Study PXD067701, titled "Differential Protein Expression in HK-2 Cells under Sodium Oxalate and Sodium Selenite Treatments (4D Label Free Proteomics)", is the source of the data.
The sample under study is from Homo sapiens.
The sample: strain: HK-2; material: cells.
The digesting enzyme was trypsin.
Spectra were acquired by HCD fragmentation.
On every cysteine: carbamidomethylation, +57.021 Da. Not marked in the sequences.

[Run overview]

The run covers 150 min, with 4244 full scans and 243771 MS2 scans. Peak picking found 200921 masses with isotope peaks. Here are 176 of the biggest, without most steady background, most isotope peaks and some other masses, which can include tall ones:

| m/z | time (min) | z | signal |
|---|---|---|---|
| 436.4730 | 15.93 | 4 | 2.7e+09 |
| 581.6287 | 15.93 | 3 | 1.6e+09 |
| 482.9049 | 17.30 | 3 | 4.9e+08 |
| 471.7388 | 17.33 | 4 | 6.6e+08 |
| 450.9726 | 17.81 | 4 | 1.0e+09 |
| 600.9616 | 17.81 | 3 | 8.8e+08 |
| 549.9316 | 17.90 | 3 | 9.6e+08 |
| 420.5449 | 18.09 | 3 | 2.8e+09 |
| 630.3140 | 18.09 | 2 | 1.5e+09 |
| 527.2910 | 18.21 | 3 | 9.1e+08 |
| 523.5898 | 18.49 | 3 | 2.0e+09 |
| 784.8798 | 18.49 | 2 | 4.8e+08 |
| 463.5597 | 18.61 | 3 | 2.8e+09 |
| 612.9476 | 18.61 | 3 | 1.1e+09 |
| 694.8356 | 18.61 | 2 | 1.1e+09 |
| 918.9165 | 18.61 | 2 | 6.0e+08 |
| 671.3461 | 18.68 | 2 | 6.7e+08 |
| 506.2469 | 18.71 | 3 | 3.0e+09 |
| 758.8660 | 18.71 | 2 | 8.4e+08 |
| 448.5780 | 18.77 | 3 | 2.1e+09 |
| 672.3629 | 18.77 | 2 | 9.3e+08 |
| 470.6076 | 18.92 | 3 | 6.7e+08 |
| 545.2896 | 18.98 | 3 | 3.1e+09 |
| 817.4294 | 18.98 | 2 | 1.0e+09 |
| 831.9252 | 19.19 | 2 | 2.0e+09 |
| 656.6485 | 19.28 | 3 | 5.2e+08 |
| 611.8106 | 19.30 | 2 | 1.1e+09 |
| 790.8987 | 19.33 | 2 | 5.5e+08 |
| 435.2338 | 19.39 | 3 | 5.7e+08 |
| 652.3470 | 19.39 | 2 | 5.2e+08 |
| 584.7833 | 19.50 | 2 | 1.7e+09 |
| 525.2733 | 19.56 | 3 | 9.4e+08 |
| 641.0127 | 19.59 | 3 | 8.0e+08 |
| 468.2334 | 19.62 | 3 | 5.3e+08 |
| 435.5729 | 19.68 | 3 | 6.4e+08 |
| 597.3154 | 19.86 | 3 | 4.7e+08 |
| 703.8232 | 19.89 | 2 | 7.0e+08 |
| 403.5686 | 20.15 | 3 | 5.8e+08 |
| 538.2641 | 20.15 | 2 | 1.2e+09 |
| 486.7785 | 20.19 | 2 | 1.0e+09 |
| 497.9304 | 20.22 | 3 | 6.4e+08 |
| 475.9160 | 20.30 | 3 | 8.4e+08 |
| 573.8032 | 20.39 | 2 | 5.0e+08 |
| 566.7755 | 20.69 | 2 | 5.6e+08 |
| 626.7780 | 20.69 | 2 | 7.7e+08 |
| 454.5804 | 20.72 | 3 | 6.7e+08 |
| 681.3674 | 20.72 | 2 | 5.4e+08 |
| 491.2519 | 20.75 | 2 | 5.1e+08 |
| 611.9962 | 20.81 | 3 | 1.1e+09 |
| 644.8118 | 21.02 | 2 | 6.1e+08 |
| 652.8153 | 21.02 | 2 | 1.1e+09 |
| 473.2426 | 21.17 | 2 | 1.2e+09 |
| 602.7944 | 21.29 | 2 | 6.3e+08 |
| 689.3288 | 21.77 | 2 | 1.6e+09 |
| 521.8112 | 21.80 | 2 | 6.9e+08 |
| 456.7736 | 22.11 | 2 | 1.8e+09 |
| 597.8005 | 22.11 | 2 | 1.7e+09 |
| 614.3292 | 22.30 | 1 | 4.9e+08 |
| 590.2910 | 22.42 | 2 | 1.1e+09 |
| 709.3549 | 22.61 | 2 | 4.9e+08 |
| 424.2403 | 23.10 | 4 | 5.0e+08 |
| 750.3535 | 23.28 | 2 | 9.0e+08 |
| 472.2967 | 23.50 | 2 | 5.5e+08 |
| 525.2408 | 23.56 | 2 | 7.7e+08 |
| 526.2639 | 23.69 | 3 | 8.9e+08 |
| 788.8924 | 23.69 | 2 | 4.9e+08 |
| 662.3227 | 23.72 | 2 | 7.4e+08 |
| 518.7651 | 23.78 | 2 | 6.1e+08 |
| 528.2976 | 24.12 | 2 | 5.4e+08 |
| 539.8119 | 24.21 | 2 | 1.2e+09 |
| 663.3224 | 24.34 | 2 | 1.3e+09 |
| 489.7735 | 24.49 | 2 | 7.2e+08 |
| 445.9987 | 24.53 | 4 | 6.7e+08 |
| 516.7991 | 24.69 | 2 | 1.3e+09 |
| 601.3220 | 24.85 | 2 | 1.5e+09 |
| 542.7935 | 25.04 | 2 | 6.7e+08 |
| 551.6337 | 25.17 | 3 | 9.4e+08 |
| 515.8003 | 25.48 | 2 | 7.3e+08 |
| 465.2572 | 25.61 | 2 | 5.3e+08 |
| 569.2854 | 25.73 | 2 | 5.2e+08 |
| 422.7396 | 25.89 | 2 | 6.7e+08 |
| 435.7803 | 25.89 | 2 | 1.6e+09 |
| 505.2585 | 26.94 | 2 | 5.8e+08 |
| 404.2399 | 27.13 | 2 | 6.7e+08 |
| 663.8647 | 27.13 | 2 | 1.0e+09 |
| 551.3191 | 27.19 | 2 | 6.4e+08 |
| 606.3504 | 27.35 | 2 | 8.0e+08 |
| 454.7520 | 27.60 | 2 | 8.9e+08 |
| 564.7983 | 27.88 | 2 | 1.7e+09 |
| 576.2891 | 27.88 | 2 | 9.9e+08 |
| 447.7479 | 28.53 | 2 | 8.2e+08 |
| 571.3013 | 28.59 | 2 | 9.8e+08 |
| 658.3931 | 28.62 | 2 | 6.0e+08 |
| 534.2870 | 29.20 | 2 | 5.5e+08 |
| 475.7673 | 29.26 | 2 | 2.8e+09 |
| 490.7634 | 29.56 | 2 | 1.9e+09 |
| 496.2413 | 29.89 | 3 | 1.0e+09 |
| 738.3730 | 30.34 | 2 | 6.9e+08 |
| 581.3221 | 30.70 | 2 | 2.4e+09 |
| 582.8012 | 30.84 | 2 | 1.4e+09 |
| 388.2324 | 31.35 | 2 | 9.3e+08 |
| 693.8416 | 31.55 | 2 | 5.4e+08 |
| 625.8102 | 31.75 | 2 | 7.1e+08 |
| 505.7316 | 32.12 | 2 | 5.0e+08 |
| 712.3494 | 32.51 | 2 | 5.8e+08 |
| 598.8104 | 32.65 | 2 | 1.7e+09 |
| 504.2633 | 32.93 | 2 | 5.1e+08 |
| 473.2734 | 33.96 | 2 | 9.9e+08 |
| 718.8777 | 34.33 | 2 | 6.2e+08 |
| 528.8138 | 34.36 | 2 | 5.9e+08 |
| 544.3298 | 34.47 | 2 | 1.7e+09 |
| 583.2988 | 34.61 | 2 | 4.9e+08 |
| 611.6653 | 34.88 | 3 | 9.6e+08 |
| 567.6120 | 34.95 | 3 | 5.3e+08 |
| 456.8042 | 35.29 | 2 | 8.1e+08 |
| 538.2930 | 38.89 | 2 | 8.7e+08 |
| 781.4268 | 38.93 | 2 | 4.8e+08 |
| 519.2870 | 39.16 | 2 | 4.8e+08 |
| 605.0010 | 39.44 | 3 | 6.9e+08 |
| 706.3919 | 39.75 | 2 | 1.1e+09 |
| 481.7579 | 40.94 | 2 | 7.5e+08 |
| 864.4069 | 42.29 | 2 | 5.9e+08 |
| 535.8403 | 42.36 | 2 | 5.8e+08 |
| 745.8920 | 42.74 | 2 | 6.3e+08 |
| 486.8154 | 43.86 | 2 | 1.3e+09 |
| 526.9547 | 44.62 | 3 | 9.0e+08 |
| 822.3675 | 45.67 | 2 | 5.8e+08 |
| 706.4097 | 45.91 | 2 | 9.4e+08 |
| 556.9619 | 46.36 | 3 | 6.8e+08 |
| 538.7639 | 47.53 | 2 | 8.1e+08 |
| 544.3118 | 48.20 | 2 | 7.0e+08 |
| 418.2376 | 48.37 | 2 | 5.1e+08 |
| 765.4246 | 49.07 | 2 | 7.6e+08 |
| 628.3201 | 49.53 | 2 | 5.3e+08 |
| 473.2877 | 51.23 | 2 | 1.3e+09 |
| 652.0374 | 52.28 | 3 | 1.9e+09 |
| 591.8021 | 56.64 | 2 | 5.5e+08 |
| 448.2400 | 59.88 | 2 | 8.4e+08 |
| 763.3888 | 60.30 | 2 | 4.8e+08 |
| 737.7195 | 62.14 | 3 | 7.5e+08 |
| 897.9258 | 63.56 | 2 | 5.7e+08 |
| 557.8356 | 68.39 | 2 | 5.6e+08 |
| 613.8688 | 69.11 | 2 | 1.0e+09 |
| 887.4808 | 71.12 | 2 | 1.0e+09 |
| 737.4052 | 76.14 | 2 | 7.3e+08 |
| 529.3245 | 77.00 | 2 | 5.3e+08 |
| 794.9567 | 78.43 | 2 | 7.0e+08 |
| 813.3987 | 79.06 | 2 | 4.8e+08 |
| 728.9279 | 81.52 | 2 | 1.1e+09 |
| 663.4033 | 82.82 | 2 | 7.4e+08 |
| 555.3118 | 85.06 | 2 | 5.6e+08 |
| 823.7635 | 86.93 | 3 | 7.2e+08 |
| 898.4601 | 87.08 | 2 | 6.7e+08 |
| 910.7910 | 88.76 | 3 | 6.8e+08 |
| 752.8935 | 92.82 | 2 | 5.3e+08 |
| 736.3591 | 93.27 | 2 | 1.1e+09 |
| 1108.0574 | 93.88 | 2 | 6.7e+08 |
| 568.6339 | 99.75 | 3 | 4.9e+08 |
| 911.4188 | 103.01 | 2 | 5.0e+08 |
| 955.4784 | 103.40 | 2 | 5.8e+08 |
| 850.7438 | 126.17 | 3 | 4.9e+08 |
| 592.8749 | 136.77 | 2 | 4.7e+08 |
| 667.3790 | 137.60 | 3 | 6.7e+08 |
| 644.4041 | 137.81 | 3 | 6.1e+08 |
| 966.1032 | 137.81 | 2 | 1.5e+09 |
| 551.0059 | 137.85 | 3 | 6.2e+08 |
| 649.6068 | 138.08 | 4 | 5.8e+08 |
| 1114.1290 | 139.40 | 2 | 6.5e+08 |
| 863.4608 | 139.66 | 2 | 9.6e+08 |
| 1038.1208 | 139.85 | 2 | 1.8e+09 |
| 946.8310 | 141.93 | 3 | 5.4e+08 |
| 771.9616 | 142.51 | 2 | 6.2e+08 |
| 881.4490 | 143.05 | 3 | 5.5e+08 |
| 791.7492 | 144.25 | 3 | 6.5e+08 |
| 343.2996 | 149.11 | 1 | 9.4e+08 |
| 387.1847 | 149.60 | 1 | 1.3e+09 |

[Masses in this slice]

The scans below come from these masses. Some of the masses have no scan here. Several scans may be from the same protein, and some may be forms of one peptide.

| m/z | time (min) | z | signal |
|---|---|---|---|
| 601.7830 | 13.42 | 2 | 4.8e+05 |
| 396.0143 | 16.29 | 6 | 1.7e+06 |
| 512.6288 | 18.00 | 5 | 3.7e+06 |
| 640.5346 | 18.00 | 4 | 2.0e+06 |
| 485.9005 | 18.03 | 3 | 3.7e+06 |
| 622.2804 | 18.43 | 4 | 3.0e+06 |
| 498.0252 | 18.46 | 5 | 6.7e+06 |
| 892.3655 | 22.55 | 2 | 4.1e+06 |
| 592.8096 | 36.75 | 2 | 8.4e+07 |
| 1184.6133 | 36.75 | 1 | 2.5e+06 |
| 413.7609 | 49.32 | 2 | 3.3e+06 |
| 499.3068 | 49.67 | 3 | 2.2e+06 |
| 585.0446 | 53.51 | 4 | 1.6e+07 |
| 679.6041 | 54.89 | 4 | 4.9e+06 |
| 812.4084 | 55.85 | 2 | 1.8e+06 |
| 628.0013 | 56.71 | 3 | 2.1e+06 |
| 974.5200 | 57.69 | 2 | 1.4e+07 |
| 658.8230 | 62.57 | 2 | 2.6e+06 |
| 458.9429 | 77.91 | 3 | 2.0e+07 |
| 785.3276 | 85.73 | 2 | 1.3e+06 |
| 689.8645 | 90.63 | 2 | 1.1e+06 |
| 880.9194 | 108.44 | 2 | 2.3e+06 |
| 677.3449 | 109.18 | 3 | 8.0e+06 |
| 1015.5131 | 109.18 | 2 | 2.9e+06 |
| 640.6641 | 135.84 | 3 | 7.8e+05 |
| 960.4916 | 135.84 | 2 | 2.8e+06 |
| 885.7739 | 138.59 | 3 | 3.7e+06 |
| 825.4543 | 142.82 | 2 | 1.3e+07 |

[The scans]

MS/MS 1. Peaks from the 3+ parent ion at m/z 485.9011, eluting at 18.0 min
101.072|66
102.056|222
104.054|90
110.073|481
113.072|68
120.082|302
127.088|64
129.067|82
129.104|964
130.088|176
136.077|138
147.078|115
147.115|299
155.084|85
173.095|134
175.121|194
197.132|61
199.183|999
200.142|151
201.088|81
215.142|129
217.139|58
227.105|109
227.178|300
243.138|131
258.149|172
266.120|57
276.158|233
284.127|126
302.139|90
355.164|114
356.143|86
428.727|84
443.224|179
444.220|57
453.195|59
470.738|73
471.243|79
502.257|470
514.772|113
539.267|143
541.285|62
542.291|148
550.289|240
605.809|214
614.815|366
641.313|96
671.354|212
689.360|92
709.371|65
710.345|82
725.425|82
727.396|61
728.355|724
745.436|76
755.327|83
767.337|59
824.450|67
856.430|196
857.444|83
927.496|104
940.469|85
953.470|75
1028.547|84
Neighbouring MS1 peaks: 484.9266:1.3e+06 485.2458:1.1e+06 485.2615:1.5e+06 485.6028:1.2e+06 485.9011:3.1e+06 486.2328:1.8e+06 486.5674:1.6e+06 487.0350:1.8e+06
Putative IDs:
#1 SSGFHGGHFVHMR (highly likely, 95%)
Source protein: Heterogeneous nuclear ribonucleoprotein H3 (HNRNPH3, P31942)
Peak annotations:
- 104.054: Imm-M
- 110.073: Imm-H
- 120.082: Imm-F
- 147.078: a(2)+
- 175.121: y(1)+
- 443.224: y(3)+
- 470.738: y(8)++
- 471.243: y(8)++ 13C
- 539.267: y(9)++
- 542.291: y(4)+
- 641.313: y(11)++
- 689.360: y(5)+
- 767.337: b(8)+
- 940.469: y(8)+

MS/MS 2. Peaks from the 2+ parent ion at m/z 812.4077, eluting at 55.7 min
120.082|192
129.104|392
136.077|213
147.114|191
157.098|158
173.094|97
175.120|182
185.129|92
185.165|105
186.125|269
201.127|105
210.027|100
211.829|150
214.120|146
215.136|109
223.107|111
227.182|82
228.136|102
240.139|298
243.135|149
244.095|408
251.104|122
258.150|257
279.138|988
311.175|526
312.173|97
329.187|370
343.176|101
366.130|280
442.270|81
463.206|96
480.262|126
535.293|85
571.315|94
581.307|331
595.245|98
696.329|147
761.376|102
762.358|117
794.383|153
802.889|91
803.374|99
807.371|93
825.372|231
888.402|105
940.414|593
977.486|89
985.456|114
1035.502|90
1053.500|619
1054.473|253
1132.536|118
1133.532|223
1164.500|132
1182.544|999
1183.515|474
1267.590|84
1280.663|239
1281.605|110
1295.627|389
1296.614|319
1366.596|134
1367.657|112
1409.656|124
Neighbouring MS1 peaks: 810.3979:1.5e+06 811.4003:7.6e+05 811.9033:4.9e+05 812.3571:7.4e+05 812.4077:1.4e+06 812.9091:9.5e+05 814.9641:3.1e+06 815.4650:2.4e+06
Putative IDs:
#1 GVTAIELDEDTGTFR (almost certain, 99%)
Source protein: RNA-binding protein FXR1 (FXR1, P51114)
Peak annotations:
- 120.082: Imm-F
- 129.104: a(2)+
- 157.098: b(2)+
- 173.094: int. TA
- 175.120: y(1)+
- 185.129: int. AI
- 201.127: int. VT
- 240.139: b(3)-H2O+
- 243.135: int. IE
- 258.150: b(3)+
- 311.175: b(4)-H2O+
- 329.187: b(4)+
- 442.270: b(5)+
- 480.262: y(4)+
- 571.315: b(6)+
- 581.307: y(5)+
- 696.329: y(6)+
- 807.371: y(7)-H2O+
- 825.372: y(7)+
- 940.414: y(8)+
- 1035.502: y(9)-H2O+
- 1053.500: y(9)+
- 1182.544: y(10)+
- 1295.627: y(11)+

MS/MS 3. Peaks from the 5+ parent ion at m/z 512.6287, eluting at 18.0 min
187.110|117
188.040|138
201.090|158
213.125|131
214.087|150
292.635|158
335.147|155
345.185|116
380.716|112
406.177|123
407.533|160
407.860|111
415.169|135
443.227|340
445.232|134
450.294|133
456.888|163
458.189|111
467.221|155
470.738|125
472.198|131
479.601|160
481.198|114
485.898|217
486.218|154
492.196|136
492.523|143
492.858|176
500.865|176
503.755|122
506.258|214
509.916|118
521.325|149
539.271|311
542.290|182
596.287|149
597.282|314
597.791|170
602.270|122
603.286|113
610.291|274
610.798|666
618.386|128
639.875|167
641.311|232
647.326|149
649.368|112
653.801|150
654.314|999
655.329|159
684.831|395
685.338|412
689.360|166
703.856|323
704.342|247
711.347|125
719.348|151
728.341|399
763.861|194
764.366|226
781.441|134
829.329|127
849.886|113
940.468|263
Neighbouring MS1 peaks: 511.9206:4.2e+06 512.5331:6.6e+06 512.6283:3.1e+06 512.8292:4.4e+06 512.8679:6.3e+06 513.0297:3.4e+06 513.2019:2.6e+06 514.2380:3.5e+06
Against scan 1, this peptide measures about 1103.43 Da heavier. The two peak together, so the shorter may have broken off the longer in the ion source. Recurring here: scan 1's y(3)+, y(4)+, y(5)+, y(8)+, y(8)++, y(9)++ and y(11)++.
Putative IDs:
#1 GM(ox)GGHGYGGAGDASSGFHGGHFVHMR (highly likely, 90%)
Source protein: Heterogeneous nuclear ribonucleoprotein H3 (HNRNPH3, P31942)
Peak annotations:
- 345.185: y(5)++
- 443.227: y(3)+
- 456.888: y(12)+++
- 470.738: y(8)++
- 485.898: y(13)+++
- 539.271: y(9)++
- 542.290: y(4)+
- 641.311: y(11)++
- 684.831: y(12)++
- 685.338: y(12)++ 13C
- 689.360: y(5)+
- 719.348: y(13)-H2O++
- 728.341: y(13)++
- 763.861: y(14)++
- 764.366: y(14)++ 13C
- 849.886: y(16)++
- 940.468: y(8)+

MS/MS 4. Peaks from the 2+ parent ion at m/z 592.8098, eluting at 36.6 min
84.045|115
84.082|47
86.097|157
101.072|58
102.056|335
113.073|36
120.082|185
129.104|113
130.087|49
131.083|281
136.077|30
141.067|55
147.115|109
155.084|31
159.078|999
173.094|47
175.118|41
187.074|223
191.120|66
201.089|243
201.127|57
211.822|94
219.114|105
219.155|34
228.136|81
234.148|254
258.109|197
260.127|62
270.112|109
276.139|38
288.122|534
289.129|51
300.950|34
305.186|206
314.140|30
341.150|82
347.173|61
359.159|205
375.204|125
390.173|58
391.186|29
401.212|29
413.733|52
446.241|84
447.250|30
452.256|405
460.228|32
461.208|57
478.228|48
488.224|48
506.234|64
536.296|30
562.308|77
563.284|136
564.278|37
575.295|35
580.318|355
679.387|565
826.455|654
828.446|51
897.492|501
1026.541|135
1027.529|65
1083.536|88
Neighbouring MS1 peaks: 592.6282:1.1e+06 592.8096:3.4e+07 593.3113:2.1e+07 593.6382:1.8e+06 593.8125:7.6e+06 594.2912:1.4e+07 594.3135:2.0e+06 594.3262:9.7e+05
Putative IDs:
#1 TGEAFVQFASK (almost certain, 99%)
Source protein: Heterogeneous nuclear ribonucleoprotein H3 (HNRNPH3, P31942)
Peak annotations:
- 84.045: Imm-E-H2O
- 84.082: Imm-K-NH3
- 101.072: Imm-Q
- 102.056: Imm-E
- 120.082: Imm-F
- 129.104: y(1)-H2O+
- 130.087: y(1)-NH3+
- 131.083: a(2)+
- 141.067: b(2)-H2O+
- 147.115: y(1)+
- 159.078: b(2)+
- 173.094: int. EA-CO
- 187.074: int. GE
- 191.120: int. AF-CO
- 201.089: int. EA
- 219.114: int. AF
- 228.136: int. VQ
- 234.148: y(2)+
- 258.109: int. GEA
- 260.127: a(3)+
- 270.112: b(3)-H2O+
- 276.139: int. QF
- 288.122: b(3)+
- 305.186: y(3)+
- 341.150: b(4)-H2O+
- 359.159: b(4)+
- 413.733: y(7)++
- 452.256: y(4)+
- 488.224: b(5)-H2O+
- 506.234: b(5)+
- 562.308: y(5)-H2O+
- 563.284: y(5)-NH3+
- 580.318: y(5)+
- 679.387: y(6)+
- 826.455: y(7)+
- 897.492: y(8)+
- 1026.541: y(9)+

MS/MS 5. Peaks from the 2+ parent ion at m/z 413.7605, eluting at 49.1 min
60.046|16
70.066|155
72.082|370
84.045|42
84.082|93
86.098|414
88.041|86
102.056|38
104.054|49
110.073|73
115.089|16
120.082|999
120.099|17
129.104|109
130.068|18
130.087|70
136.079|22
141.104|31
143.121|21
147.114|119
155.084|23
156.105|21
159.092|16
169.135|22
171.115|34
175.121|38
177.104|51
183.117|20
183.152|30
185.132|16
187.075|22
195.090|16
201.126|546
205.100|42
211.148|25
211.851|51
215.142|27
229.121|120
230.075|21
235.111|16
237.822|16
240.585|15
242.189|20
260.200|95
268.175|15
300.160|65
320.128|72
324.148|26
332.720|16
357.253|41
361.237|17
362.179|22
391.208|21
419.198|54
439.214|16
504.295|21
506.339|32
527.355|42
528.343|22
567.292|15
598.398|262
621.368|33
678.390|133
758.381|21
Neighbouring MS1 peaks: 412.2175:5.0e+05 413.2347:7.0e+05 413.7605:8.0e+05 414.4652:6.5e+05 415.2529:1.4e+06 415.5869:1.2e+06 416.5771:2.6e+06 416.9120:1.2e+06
Putative IDs:
#1 DIALGPLK (highly likely, 95%)
Source protein: ER membrane protein complex subunit 4 (EMC4, Q5J8M3)
Peak annotations:
- 70.066: Imm-P
- 84.082: Imm-K-NH3
- 86.098: Imm-L/I
- 88.041: a(1)+
- 129.104: y(1)-H2O+
- 130.087: y(1)-NH3+
- 143.121: int. LG-CO
- 147.114: y(1)+
- 155.084: int. GP
- 171.115: int. LG
- 183.152: int. PL-CO
- 185.132: int. IA
- 201.126: a(2)+
- 211.148: int. PL
- 229.121: b(2)+
- 242.189: y(2)-H2O+
- 260.200: y(2)+
- 300.160: b(3)+
- 357.253: y(3)+
- 527.355: y(5)+
- 598.398: y(6)+

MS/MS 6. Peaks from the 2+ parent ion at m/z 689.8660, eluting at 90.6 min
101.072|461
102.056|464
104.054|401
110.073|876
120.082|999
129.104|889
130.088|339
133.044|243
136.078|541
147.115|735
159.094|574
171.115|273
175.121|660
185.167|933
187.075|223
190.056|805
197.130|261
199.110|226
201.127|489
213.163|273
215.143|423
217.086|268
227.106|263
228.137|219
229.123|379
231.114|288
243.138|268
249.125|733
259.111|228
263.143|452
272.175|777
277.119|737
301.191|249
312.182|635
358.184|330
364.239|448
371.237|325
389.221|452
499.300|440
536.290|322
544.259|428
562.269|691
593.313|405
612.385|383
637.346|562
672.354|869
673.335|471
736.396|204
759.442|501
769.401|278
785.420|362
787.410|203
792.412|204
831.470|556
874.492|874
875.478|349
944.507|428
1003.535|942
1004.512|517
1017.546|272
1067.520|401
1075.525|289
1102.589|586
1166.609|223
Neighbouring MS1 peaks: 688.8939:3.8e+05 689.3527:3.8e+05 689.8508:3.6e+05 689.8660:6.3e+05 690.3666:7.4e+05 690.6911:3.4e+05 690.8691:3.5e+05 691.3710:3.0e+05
Putative IDs:
#1 EFVEDFIQVPR (almost certain, 99%)
Source protein: RNA-binding protein FXR1 (FXR1, P51114)
Peak annotations:
- 101.072: Imm-Q
- 102.056: a(1)+
- 120.082: Imm-F
- 175.121: y(1)+
- 249.125: a(2)+
- 259.111: b(2)-H2O+
- 272.175: y(2)+
- 277.119: b(2)+
- 371.237: y(3)+
- 389.221: int. FIQ
- 499.300: y(4)+
- 612.385: y(5)+
- 759.442: y(6)+
- 874.492: y(7)+
- 1003.535: y(8)+
- 1102.589: y(9)+

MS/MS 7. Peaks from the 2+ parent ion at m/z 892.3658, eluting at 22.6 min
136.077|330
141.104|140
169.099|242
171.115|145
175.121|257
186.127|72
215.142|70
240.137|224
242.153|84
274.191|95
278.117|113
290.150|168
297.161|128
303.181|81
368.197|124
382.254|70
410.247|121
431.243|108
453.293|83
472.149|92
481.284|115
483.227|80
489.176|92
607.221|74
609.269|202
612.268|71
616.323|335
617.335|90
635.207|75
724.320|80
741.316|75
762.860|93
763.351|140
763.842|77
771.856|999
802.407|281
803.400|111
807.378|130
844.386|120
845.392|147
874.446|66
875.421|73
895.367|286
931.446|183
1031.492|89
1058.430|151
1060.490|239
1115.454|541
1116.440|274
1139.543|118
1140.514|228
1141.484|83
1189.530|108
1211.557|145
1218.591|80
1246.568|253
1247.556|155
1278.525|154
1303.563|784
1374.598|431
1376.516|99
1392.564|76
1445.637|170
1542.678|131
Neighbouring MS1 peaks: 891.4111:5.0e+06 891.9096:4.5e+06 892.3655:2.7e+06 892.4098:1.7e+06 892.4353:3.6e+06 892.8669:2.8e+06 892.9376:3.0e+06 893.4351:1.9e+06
Putative IDs:
#1 GGYNNYGYGNDGFDDR (almost certain, 99%)
Source protein: Heterogeneous nuclear ribonucleoprotein H3 (HNRNPH3, P31942)
Peak annotations:
- 136.077: Imm-Y
- 175.121: y(1)+
- 278.117: b(3)+
- 290.150: y(2)+
- 489.176: b(5)-NH3+
- 609.269: y(5)+
- 895.367: y(8)+
- 1058.430: y(9)+
- 1115.454: y(10)+
- 1278.525: y(11)+
- 1392.564: y(12)+

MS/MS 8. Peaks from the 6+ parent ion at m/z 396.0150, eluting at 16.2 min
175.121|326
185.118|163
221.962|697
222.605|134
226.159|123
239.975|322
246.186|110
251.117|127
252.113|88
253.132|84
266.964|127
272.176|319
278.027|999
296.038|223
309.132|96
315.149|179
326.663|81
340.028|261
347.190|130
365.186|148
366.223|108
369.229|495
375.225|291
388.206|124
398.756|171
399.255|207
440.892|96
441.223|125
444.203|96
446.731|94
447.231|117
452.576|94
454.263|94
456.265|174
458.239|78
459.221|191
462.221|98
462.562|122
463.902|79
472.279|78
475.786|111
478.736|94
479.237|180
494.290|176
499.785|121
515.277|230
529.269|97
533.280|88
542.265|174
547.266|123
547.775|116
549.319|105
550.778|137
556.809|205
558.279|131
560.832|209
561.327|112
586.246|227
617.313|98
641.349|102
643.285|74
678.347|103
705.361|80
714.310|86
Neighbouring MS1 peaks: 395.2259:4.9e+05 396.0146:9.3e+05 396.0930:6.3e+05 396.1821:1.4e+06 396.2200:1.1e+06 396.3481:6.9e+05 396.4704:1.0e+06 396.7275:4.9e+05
Putative IDs:
#1 GGHGYGGAGDASSGFHGGHFVHM(ox)R (highly likely, 90%)
Source protein: Heterogeneous nuclear ribonucleoprotein H3 (HNRNPH3, P31942)
Peak annotations:
- 175.121: y(1)+
- 252.113: b(3)+
- 309.132: b(4)+
- 365.186: y(9)+++
- 459.221: y(3)+
- 462.221: y(12)+++
- 478.736: y(8)++
- 494.290: y(4)-CH4SO+
- 547.266: y(9)++
- 558.279: y(4)+
- 586.246: b(7)+
- 705.361: y(5)+
- 714.310: b(9)+

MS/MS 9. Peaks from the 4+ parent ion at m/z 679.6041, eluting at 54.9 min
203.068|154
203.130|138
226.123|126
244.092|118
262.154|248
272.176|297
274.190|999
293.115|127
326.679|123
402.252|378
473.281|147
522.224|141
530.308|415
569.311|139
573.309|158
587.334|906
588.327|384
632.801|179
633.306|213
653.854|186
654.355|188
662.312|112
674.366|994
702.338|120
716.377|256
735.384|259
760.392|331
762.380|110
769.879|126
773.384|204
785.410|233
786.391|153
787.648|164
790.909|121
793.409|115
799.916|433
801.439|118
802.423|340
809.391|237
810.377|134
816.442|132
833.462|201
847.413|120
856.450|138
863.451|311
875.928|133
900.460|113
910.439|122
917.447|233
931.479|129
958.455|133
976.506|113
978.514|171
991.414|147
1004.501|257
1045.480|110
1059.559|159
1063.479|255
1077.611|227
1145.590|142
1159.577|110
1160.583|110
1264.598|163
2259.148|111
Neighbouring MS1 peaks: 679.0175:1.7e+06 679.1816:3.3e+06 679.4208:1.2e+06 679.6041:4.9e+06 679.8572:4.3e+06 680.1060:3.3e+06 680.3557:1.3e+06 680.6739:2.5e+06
Putative IDs:
#1 EEIHKDLLVTGAYEISDQSGGAGGLR (almost certain, 99%)
Source protein: Transmembrane emp24 domain-containing protein 10 (TMED10, P49755)
Peak annotations:
- 402.252: y(4)+
- 473.281: y(5)+
- 530.308: y(6)+
- 587.334: y(7)+
- 653.854: b(12)++
- 654.355: b(12)++ 13C
- 674.366: y(8)+
- 735.384: b(13)++
- 785.410: y(9)-NH3+
- 790.909: b(14)-H2O++
- 799.916: b(14)++
- 802.423: y(9)+
- 856.450: b(15)++
- 917.447: y(10)+
- 978.514: b(8)+
- 1004.501: y(11)+
- 1077.611: b(9)+

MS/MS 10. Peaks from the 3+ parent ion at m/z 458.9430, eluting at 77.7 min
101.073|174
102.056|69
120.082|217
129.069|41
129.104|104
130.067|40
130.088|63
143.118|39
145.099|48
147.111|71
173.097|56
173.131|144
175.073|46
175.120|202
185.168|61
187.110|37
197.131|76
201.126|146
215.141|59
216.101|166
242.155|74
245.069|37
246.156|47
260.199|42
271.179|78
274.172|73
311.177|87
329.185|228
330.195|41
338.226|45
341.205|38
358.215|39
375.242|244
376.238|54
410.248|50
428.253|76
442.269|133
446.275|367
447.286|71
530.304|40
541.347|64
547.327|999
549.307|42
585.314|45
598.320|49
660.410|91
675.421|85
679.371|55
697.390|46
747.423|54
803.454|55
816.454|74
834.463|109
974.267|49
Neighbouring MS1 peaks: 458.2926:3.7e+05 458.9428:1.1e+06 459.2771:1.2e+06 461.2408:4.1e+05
Putative IDs: unknown

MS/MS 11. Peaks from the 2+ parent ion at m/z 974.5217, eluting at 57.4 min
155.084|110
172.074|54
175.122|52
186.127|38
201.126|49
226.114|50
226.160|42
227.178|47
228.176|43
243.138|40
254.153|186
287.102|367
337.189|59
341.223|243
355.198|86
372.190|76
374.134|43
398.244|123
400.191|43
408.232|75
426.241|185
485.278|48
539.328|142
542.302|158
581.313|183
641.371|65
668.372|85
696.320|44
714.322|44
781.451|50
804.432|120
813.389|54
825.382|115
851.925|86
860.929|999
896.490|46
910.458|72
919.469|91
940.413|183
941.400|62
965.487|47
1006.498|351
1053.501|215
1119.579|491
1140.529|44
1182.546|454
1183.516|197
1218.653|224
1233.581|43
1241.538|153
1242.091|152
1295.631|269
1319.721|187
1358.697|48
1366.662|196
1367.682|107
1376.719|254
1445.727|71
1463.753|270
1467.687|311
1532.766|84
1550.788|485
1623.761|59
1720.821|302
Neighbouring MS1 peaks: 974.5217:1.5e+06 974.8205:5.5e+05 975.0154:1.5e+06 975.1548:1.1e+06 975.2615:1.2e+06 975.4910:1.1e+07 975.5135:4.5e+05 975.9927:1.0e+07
Compared with scan 2, the neutral mass is about 324.23 Da heavier. Shared peaks include scan 2's y(1)+, y(5)+, y(6)+, y(7)+, y(8)+, y(9)+, y(10)+ and y(11)+.
Putative IDs:
#1 KVPGVTAIELDEDTGTFR (almost certain, 99%)
Source protein: RNA-binding protein FXR1 (FXR1, P51114)
Peak annotations:
- 175.122: y(1)+
- 228.176: b(2)+
- 254.153: int. VPG
- 426.241: int. PGVTA
- 539.328: int. PGVTAI
- 581.313: y(5)+
- 696.320: y(6)+
- 825.382: y(7)+
- 851.925: y(16)-H2O++
- 860.929: y(16)++
- 910.458: y(17)++
- 940.413: y(8)+
- 965.487: precursor-H2O++
- 1053.501: y(9)+
- 1182.546: y(10)+
- 1295.631: y(11)+
- 1366.662: y(12)+
- 1367.682: b(13)+
- 1467.687: y(13)+
- 1623.761: y(15)+
- 1720.821: y(16)+

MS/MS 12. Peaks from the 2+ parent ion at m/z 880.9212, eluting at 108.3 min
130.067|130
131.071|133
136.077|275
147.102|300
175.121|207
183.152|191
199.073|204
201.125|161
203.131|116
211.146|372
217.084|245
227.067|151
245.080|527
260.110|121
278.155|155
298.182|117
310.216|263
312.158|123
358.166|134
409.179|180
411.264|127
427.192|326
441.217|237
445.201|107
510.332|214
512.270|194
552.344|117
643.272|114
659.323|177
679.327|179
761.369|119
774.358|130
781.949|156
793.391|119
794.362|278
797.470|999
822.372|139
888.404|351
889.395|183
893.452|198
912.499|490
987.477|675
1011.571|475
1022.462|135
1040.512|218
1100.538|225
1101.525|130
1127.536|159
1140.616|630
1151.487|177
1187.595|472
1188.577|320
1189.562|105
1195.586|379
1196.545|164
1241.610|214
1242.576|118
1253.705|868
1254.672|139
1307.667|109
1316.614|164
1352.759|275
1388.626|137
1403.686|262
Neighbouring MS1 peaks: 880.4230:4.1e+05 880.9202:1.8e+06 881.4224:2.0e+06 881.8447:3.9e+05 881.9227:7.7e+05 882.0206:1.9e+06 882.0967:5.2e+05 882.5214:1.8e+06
Putative IDs:
#1 EDLSESIVNDFAYMK (almost certain, 99%)
Source protein: Transmembrane emp24 domain-containing protein 10 (TMED10, P49755)
Peak annotations:
- 136.077: Imm-Y
- 217.084: a(2)+
- 227.067: b(2)-H2O+
- 245.080: b(2)+
- 278.155: y(2)+
- 358.166: b(3)+
- 427.192: b(4)-H2O+
- 441.217: y(3)+
- 445.201: b(4)+
- 643.272: b(6)-H2O+
- 659.323: y(5)+
- 774.358: b(7)+
- 888.404: y(7)+
- 987.477: b(9)+
- 1100.538: y(9)+
- 1187.595: y(10)+
- 1316.614: y(11)+
- 1403.686: y(12)+

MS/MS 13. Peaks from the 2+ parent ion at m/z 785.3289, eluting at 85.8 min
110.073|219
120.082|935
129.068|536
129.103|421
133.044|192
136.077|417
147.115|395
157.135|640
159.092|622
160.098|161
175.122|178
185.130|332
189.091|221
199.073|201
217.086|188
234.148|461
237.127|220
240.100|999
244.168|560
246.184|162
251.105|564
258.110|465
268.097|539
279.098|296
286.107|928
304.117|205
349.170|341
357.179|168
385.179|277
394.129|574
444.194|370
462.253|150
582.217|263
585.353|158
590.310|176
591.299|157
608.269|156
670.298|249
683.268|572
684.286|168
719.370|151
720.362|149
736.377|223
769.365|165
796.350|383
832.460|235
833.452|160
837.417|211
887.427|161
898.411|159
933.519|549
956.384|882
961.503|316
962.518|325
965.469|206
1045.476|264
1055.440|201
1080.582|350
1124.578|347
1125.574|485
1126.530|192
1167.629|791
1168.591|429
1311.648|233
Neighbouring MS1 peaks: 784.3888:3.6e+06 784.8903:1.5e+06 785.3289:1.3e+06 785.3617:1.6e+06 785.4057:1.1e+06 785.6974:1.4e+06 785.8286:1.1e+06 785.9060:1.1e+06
Putative IDs:
#1 DYDMFEVCFESK (highly likely, 95%)
Source protein: Transmembrane emp24 domain-containing protein 10 (TMED10, P49755)
Peak annotations:
- 120.082: Imm-F
- 129.103: y(1)-H2O+
- 133.044: Imm-C(cam)
- 136.077: Imm-Y
- 147.115: y(1)+
- 234.148: y(2)+
- 251.105: a(2)+
- 279.098: b(2)+
- 394.129: b(3)+
- 670.298: y(5)+
- 769.365: y(6)+
- 898.411: y(7)+
- 1045.476: y(8)+

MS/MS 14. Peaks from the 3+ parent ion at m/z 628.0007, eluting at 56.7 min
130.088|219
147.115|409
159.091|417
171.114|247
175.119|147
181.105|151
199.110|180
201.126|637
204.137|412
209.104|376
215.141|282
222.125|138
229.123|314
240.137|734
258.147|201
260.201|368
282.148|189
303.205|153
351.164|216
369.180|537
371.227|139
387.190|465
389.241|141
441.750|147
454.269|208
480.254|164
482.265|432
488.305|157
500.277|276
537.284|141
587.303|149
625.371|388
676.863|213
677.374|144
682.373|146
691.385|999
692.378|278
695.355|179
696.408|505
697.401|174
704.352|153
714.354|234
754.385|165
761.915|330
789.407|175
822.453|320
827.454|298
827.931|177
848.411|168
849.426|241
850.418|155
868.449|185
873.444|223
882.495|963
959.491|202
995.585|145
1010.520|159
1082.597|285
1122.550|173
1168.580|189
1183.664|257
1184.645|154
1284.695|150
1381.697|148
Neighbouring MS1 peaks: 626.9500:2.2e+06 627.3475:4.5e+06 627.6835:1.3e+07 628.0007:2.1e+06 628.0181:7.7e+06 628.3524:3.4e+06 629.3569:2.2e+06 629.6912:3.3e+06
Putative IDs:
#1 DLMGLAIGTHGSNIQQAR (more likely than not, 70%)
Source protein: RNA-binding protein FXR1 (FXR1, P51114), if the peptide is right
Peak annotations:
- 175.119: y(1)+
- 201.126: a(2)+
- 229.123: b(2)+
- 676.863: y(13)++
- 761.915: y(15)++
- 873.444: y(8)+
- 1010.520: y(9)+
- 1168.580: y(11)+

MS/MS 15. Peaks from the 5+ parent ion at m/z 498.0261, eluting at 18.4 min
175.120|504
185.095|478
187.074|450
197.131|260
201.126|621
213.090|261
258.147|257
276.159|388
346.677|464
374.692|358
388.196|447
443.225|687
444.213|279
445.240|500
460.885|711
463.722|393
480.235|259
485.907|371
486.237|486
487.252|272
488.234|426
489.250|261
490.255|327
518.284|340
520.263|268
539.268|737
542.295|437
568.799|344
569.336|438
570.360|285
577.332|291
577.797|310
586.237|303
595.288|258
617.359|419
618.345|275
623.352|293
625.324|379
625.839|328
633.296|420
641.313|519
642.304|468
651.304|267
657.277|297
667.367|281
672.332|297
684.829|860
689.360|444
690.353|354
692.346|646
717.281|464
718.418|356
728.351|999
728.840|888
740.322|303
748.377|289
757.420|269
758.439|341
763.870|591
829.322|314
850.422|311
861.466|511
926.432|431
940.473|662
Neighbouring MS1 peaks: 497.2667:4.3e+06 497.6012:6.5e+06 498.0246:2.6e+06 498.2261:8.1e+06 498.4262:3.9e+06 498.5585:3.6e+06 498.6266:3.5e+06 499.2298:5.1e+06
Compared with scan 1, this peptide measures about 1030.41 Da heavier. The peaks in common include that scan's y(1)+, y(3)+, y(4)+, y(5)+, y(8)+, y(9)++ and y(11)++.
Putative IDs:
#1 MGGHGYGGAGDASSGFHGGHFVHMR (highly likely, 90%)
Source protein: Heterogeneous nuclear ribonucleoprotein H3 (HNRNPH3, P31942)
Peak annotations:
- 175.120: y(1)+
- 443.225: y(3)+
- 485.907: y(13)+++
- 539.268: y(9)++
- 542.295: y(4)+
- 641.313: y(11)++
- 672.332: y(5)-NH3+
- 684.829: y(12)++
- 689.360: y(5)+
- 717.281: b(8)+
- 728.351: y(13)++
- 763.870: y(14)++
- 940.473: y(8)+

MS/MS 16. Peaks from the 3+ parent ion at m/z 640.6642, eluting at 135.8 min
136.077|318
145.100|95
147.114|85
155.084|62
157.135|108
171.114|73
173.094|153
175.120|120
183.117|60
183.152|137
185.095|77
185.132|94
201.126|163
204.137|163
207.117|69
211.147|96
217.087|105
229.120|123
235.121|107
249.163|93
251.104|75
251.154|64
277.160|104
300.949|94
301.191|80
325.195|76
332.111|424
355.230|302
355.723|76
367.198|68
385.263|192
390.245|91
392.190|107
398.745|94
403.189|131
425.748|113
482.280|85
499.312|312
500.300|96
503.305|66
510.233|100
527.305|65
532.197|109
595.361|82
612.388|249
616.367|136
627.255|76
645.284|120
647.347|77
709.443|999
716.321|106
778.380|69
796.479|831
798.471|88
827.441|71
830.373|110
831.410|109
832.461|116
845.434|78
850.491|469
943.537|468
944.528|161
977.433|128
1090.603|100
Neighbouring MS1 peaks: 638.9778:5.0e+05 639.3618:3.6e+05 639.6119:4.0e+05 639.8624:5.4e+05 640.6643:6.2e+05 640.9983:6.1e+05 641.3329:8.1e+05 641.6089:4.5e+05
Putative IDs:
#1 ATEN(deam)DIANFFSPLNPIR (highly likely, 95%)
Source protein: Heterogeneous nuclear ribonucleoprotein H3 (HNRNPH3, P31942)
Peak annotations:
- 145.100: a(2)+
- 155.084: b(2)-H2O+
- 157.135: int. IA-CO
- 173.094: b(2)+
- 175.120: y(1)+
- 183.152: int. PL-CO
- 185.095: int. SP
- 185.132: int. IA
- 201.126: int. DI-CO
- 211.147: int. PL
- 229.120: int. DI
- 355.230: y(6)++
- 385.263: y(3)+
- 398.745: y(7)++
- 482.280: y(4)-NH3+
- 499.312: y(4)+
- 532.197: b(5)+
- 595.361: y(5)-NH3+
- 612.388: y(5)+
- 627.255: b(6)-H2O+
- 645.284: b(6)+
- 709.443: y(6)+
- 716.321: b(7)+
- 796.479: y(7)+
- 830.373: b(8)+
- 943.537: y(8)+
- 977.433: b(9)+
- 1090.603: y(9)+

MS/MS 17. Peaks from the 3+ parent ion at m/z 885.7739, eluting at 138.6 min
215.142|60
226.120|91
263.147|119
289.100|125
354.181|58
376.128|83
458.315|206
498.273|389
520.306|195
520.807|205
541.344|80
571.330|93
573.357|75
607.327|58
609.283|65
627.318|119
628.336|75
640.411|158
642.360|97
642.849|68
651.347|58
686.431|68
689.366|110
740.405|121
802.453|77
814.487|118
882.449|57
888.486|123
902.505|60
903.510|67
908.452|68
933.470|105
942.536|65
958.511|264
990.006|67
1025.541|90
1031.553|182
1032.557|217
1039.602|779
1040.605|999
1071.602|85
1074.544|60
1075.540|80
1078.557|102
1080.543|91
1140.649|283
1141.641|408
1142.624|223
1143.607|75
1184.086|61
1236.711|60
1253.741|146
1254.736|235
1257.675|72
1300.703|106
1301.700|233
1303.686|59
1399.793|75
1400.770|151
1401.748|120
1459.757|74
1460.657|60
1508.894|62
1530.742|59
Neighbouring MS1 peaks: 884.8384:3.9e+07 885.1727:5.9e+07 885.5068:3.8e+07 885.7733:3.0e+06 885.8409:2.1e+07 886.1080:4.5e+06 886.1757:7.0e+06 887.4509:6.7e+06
Putative IDs:
#1 CQSMGLLPTHASDWLAFIEPPER (almost certain, 99%)
Source protein: ER membrane protein complex subunit 4 (EMC4, Q5J8M3)
Peak annotations:
- 289.100: b(2)+
- 376.128: b(3)+
- 498.273: y(4)+
- 627.318: y(5)+
- 740.405: y(6)+
- 933.470: y(16)++
- 958.511: y(8)+
- 990.006: y(17)++
- 1071.602: y(9)+
- 1184.086: y(21)++
- 1257.675: y(10)+
- 1459.757: y(12)+
- 1530.742: y(13)+

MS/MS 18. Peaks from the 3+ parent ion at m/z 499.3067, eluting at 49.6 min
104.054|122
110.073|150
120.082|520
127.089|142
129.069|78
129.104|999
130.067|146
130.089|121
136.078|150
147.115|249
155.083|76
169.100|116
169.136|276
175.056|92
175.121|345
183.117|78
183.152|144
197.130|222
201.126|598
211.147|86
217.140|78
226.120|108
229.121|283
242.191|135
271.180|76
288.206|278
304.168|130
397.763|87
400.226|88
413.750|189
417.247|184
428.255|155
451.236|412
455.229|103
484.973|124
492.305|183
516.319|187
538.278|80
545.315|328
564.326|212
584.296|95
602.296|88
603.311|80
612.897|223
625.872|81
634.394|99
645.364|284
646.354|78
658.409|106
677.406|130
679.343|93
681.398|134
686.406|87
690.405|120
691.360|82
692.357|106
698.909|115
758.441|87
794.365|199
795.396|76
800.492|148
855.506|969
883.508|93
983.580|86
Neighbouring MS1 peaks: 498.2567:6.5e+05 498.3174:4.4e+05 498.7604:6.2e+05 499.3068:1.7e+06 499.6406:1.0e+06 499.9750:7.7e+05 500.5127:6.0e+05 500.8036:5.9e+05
Putative IDs:
#1 VEK(carb)LKPLEVELR (highly likely, 85%)
Source protein: Transmembrane emp24 domain-containing protein 10 (TMED10, P49755)
Peak annotations:
- 175.121: y(1)+
- 201.126: a(2)+
- 229.121: b(2)+
- 271.180: y(2)-NH3+
- 288.206: y(2)+
- 400.226: b(3)+
- 417.247: y(3)+
- 428.255: y(7)++
- 492.305: y(8)++
- 516.319: y(4)+
- 625.872: y(10)-NH3++
- 634.394: y(10)++
- 645.364: y(5)+
- 690.405: y(11)-NH3++
- 698.909: y(11)++
- 758.441: y(6)+
- 855.506: y(7)+

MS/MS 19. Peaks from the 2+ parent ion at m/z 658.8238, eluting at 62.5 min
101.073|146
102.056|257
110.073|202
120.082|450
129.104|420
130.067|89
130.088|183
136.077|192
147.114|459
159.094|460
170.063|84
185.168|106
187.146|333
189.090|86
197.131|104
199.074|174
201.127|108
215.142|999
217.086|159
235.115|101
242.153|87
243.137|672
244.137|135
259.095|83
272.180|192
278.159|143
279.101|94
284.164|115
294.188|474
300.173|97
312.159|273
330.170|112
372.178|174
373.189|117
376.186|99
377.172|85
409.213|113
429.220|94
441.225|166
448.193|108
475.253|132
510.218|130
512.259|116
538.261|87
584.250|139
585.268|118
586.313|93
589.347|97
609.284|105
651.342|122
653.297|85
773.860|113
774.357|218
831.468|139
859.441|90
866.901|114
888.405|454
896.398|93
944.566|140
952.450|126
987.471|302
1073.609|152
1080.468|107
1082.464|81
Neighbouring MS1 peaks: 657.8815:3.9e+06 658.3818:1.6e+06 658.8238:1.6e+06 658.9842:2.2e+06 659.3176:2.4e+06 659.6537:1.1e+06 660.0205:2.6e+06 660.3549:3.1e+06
Compared with scan 12, the neutral mass is about 444.19 Da lighter. Shared peaks include scan 12's y(2)+, y(3)+ and y(7)+. Shifted by that mass: scan 12's b(7)+ to 330.170 (b(3)+ here).
Putative IDs:
#1 ESIVNDFAYMK (almost certain, 99%)
Source protein: Transmembrane emp24 domain-containing protein 10 (TMED10, P49755)
Peak annotations:
- 102.056: a(1)+
- 120.082: Imm-F
- 129.104: y(1)-H2O+
- 130.088: y(1)-NH3+
- 136.077: Imm-Y
- 147.114: y(1)+
- 189.090: a(2)+
- 199.074: b(2)-H2O+
- 217.086: b(2)+
- 278.159: y(2)+
- 312.159: b(3)-H2O+
- 330.170: b(3)+
- 441.225: y(3)+
- 512.259: y(4)+
- 774.357: y(6)+
- 888.405: y(7)+
- 987.471: y(8)+

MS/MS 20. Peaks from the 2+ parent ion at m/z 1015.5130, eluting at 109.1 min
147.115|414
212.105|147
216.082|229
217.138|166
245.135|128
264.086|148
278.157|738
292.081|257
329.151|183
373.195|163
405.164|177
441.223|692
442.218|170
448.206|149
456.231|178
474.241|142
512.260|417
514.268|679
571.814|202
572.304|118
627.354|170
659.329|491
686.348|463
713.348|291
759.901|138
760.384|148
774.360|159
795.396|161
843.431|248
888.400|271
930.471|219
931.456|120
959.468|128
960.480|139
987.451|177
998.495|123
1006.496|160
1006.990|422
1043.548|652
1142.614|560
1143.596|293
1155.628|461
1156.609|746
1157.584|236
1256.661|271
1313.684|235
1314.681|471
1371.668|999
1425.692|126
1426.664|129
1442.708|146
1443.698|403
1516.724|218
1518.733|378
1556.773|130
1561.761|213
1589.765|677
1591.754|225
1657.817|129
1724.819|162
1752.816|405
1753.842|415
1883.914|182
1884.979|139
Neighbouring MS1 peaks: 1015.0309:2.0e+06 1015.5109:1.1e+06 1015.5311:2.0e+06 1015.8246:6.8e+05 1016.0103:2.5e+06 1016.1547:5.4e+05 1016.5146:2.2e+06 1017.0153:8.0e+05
Against scan 12, the neutral mass is about 269.18 Da heavier. Recurring here: scan 12's y(2)+, y(3)+, y(5)+ and y(7)+. Moved by the same mass: scan 12's b(2)+ to 514.268 (b(4)+ here), b(3)+ to 627.354 (b(5)+ here), b(7)+ to 1043.548 (b(9)+ here), b(9)+ to 1256.661 (b(11)+ here).
Putative IDs:
#1 RLEDLSESIVNDFAYMK (almost certain, 99%)
Source protein: Transmembrane emp24 domain-containing protein 10 (TMED10, P49755)
Peak annotations:
- 147.115: y(1)+
- 278.157: y(2)+
- 329.151: int. VND
- 441.223: y(3)+
- 512.260: y(4)+
- 514.268: b(4)+
- 571.814: b(10)++
- 627.354: b(5)+
- 659.329: y(5)+
- 686.348: b(12)++
- 774.360: y(6)+
- 795.396: b(14)++
- 843.431: b(7)+
- 888.400: y(7)+
- 930.471: b(8)+
- 1006.496: precursor-H2O++
- 1006.990: precursor-NH3++
- 1043.548: b(9)+
- 1142.614: b(10)+
- 1256.661: b(11)+
- 1371.668: b(12)+
- 1883.914: b(16)+

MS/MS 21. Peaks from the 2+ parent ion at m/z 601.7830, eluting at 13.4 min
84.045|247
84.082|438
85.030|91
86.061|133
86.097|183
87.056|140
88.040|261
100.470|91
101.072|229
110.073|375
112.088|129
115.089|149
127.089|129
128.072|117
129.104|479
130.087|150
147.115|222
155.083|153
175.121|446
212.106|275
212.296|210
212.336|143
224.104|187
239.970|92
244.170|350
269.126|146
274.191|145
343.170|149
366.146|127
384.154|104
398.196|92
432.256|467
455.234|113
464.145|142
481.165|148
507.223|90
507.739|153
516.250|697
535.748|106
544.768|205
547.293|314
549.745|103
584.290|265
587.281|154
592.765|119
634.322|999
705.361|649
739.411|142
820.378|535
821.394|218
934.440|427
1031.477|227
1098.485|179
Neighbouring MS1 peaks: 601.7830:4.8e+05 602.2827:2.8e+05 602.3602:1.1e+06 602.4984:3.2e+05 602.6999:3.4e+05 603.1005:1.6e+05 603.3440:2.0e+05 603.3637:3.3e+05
Putative IDs:
#1 NGPNDASDGTVR (almost certain, 99%)
Source protein: Heterogeneous nuclear ribonucleoprotein H3 (HNRNPH3, P31942)
Peak annotations:
- 87.056: a(1)+
- 88.040: Imm-D
- 112.088: Imm-R-NH3
- 127.089: int. GP-CO
- 155.083: int. GP
- 175.121: y(1)+
- 212.106: int. PN
- 269.126: b(3)+
- 274.191: y(2)+
- 366.146: b(4)-NH3+
- 384.154: int. GPND
- 432.256: y(4)+
- 481.165: b(5)-NH3+
- 507.739: y(10)-NH3++
- 516.250: y(10)++
- 535.748: y(11)-H2O++
- 544.768: y(11)++
- 547.293: y(5)+
- 592.765: precursor-H2O++
- 634.322: y(6)+
- 705.361: y(7)+
- 820.378: y(8)+
- 934.440: y(9)+
- 1031.477: y(10)+

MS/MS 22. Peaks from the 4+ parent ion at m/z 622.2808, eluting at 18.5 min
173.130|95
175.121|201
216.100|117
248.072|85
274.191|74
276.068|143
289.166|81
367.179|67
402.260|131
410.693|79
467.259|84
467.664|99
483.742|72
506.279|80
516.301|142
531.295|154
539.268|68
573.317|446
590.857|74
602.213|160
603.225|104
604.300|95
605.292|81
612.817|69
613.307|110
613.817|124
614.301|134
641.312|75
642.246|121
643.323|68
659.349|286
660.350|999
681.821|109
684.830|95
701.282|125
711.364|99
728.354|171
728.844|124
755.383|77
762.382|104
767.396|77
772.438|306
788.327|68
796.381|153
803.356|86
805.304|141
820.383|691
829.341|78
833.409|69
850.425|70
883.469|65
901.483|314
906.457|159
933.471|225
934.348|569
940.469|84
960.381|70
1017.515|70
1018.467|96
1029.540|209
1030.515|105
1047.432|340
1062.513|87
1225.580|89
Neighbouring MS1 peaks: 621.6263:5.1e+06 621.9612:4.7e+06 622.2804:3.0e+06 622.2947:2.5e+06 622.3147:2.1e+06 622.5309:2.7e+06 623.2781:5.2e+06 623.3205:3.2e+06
Same neutral mass as scan 15, in a different charge state and at about the same time. The peaks in common include scan 15's y(1)+, y(8)+, y(9)++, y(11)++, y(12)++ and y(13)++.
Putative IDs:
#1 MGGHGYGGAGDASSGFHGGHFVHMR (highly likely, 90%)
Source protein: Heterogeneous nuclear ribonucleoprotein H3 (HNRNPH3, P31942)
Peak annotations:
- 175.121: y(1)+
- 539.268: y(9)++
- 641.312: y(11)++
- 642.246: b(7)-H2O+
- 684.830: y(12)++
- 728.354: y(13)++
- 788.327: b(9)+
- 940.469: y(8)+
- 960.381: b(11)+

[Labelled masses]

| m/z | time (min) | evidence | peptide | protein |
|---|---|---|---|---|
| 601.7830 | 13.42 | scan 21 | NGPNDASDGTVR | HNRNPH3 |
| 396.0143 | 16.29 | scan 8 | GGHGYGGAGDASSGFHGGHFVHM(ox)R | HNRNPH3 |
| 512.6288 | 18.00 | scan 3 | GM(ox)GGHGYGGAGDASSGFHGGHFVHMR | HNRNPH3 |
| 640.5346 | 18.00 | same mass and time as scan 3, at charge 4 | GM(ox)GGHGYGGAGDASSGFHGGHFVHMR | HNRNPH3 |
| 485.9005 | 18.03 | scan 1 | SSGFHGGHFVHMR | HNRNPH3 |
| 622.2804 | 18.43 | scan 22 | MGGHGYGGAGDASSGFHGGHFVHMR | HNRNPH3 |
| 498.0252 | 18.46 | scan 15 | MGGHGYGGAGDASSGFHGGHFVHMR | HNRNPH3 |
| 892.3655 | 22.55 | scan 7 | GGYNNYGYGNDGFDDR | HNRNPH3 |
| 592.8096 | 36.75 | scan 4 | TGEAFVQFASK | HNRNPH3 |
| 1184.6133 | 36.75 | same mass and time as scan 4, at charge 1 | TGEAFVQFASK | HNRNPH3 |
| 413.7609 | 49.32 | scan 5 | DIALGPLK | EMC4 |
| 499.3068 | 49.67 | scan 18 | VEK(carb)LKPLEVELR | TMED10 |
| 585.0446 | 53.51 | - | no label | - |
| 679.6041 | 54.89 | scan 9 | EEIHKDLLVTGAYEISDQSGGAGGLR | TMED10 |
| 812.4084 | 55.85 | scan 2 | GVTAIELDEDTGTFR | FXR1 |
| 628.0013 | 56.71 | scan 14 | DLMGLAIGTHGSNIQQAR (uncertain) | FXR1, if the peptide is right |
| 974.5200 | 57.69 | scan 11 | KVPGVTAIELDEDTGTFR | FXR1 |
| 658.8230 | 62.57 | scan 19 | ESIVNDFAYMK | TMED10 |
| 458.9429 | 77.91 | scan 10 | no label | - |
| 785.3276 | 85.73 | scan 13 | DYDMFEVCFESK | TMED10 |
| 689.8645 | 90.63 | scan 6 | EFVEDFIQVPR | FXR1 |
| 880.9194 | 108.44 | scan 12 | EDLSESIVNDFAYMK | TMED10 |
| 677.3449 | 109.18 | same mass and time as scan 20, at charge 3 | RLEDLSESIVNDFAYMK | TMED10 |
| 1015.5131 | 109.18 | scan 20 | RLEDLSESIVNDFAYMK | TMED10 |
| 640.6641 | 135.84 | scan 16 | ATEN(deam)DIANFFSPLNPIR | HNRNPH3 |
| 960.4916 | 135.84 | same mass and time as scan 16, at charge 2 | ATEN(deam)DIANFFSPLNPIR | HNRNPH3 |
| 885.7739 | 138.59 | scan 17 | CQSMGLLPTHASDWLAFIEPPER | EMC4 |
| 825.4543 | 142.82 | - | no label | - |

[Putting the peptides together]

- Scans 1, 3, 4, 7, 8, 15, 16, 21 and 22: 8 peptides of Heterogeneous nuclear ribonucleoprotein H3 (HNRNPH3, P31942). These scans cover residues 8-19, 57-67, 154-169, 175-200 and 206-222 of its 346 residues.
- Scans 2, 6 and 11: 3 peptides of RNA-binding protein FXR1 (FXR1, P51114). These scans cover residues 246-263 and 280-290 of its 621 residues. Scan 14 may belong here too.
- Scans 5 and 17: 2 peptides of ER membrane protein complex subunit 4 (EMC4, Q5J8M3). These scans cover residues 71-78 and 151-173 of its 183 residues.
- Scans 9, 12, 13, 18, 19 and 20: 6 peptides of Transmembrane emp24 domain-containing protein 10 (TMED10, P49755). These scans cover residues 46-71, 101-112 and 141-169 of its 219 residues.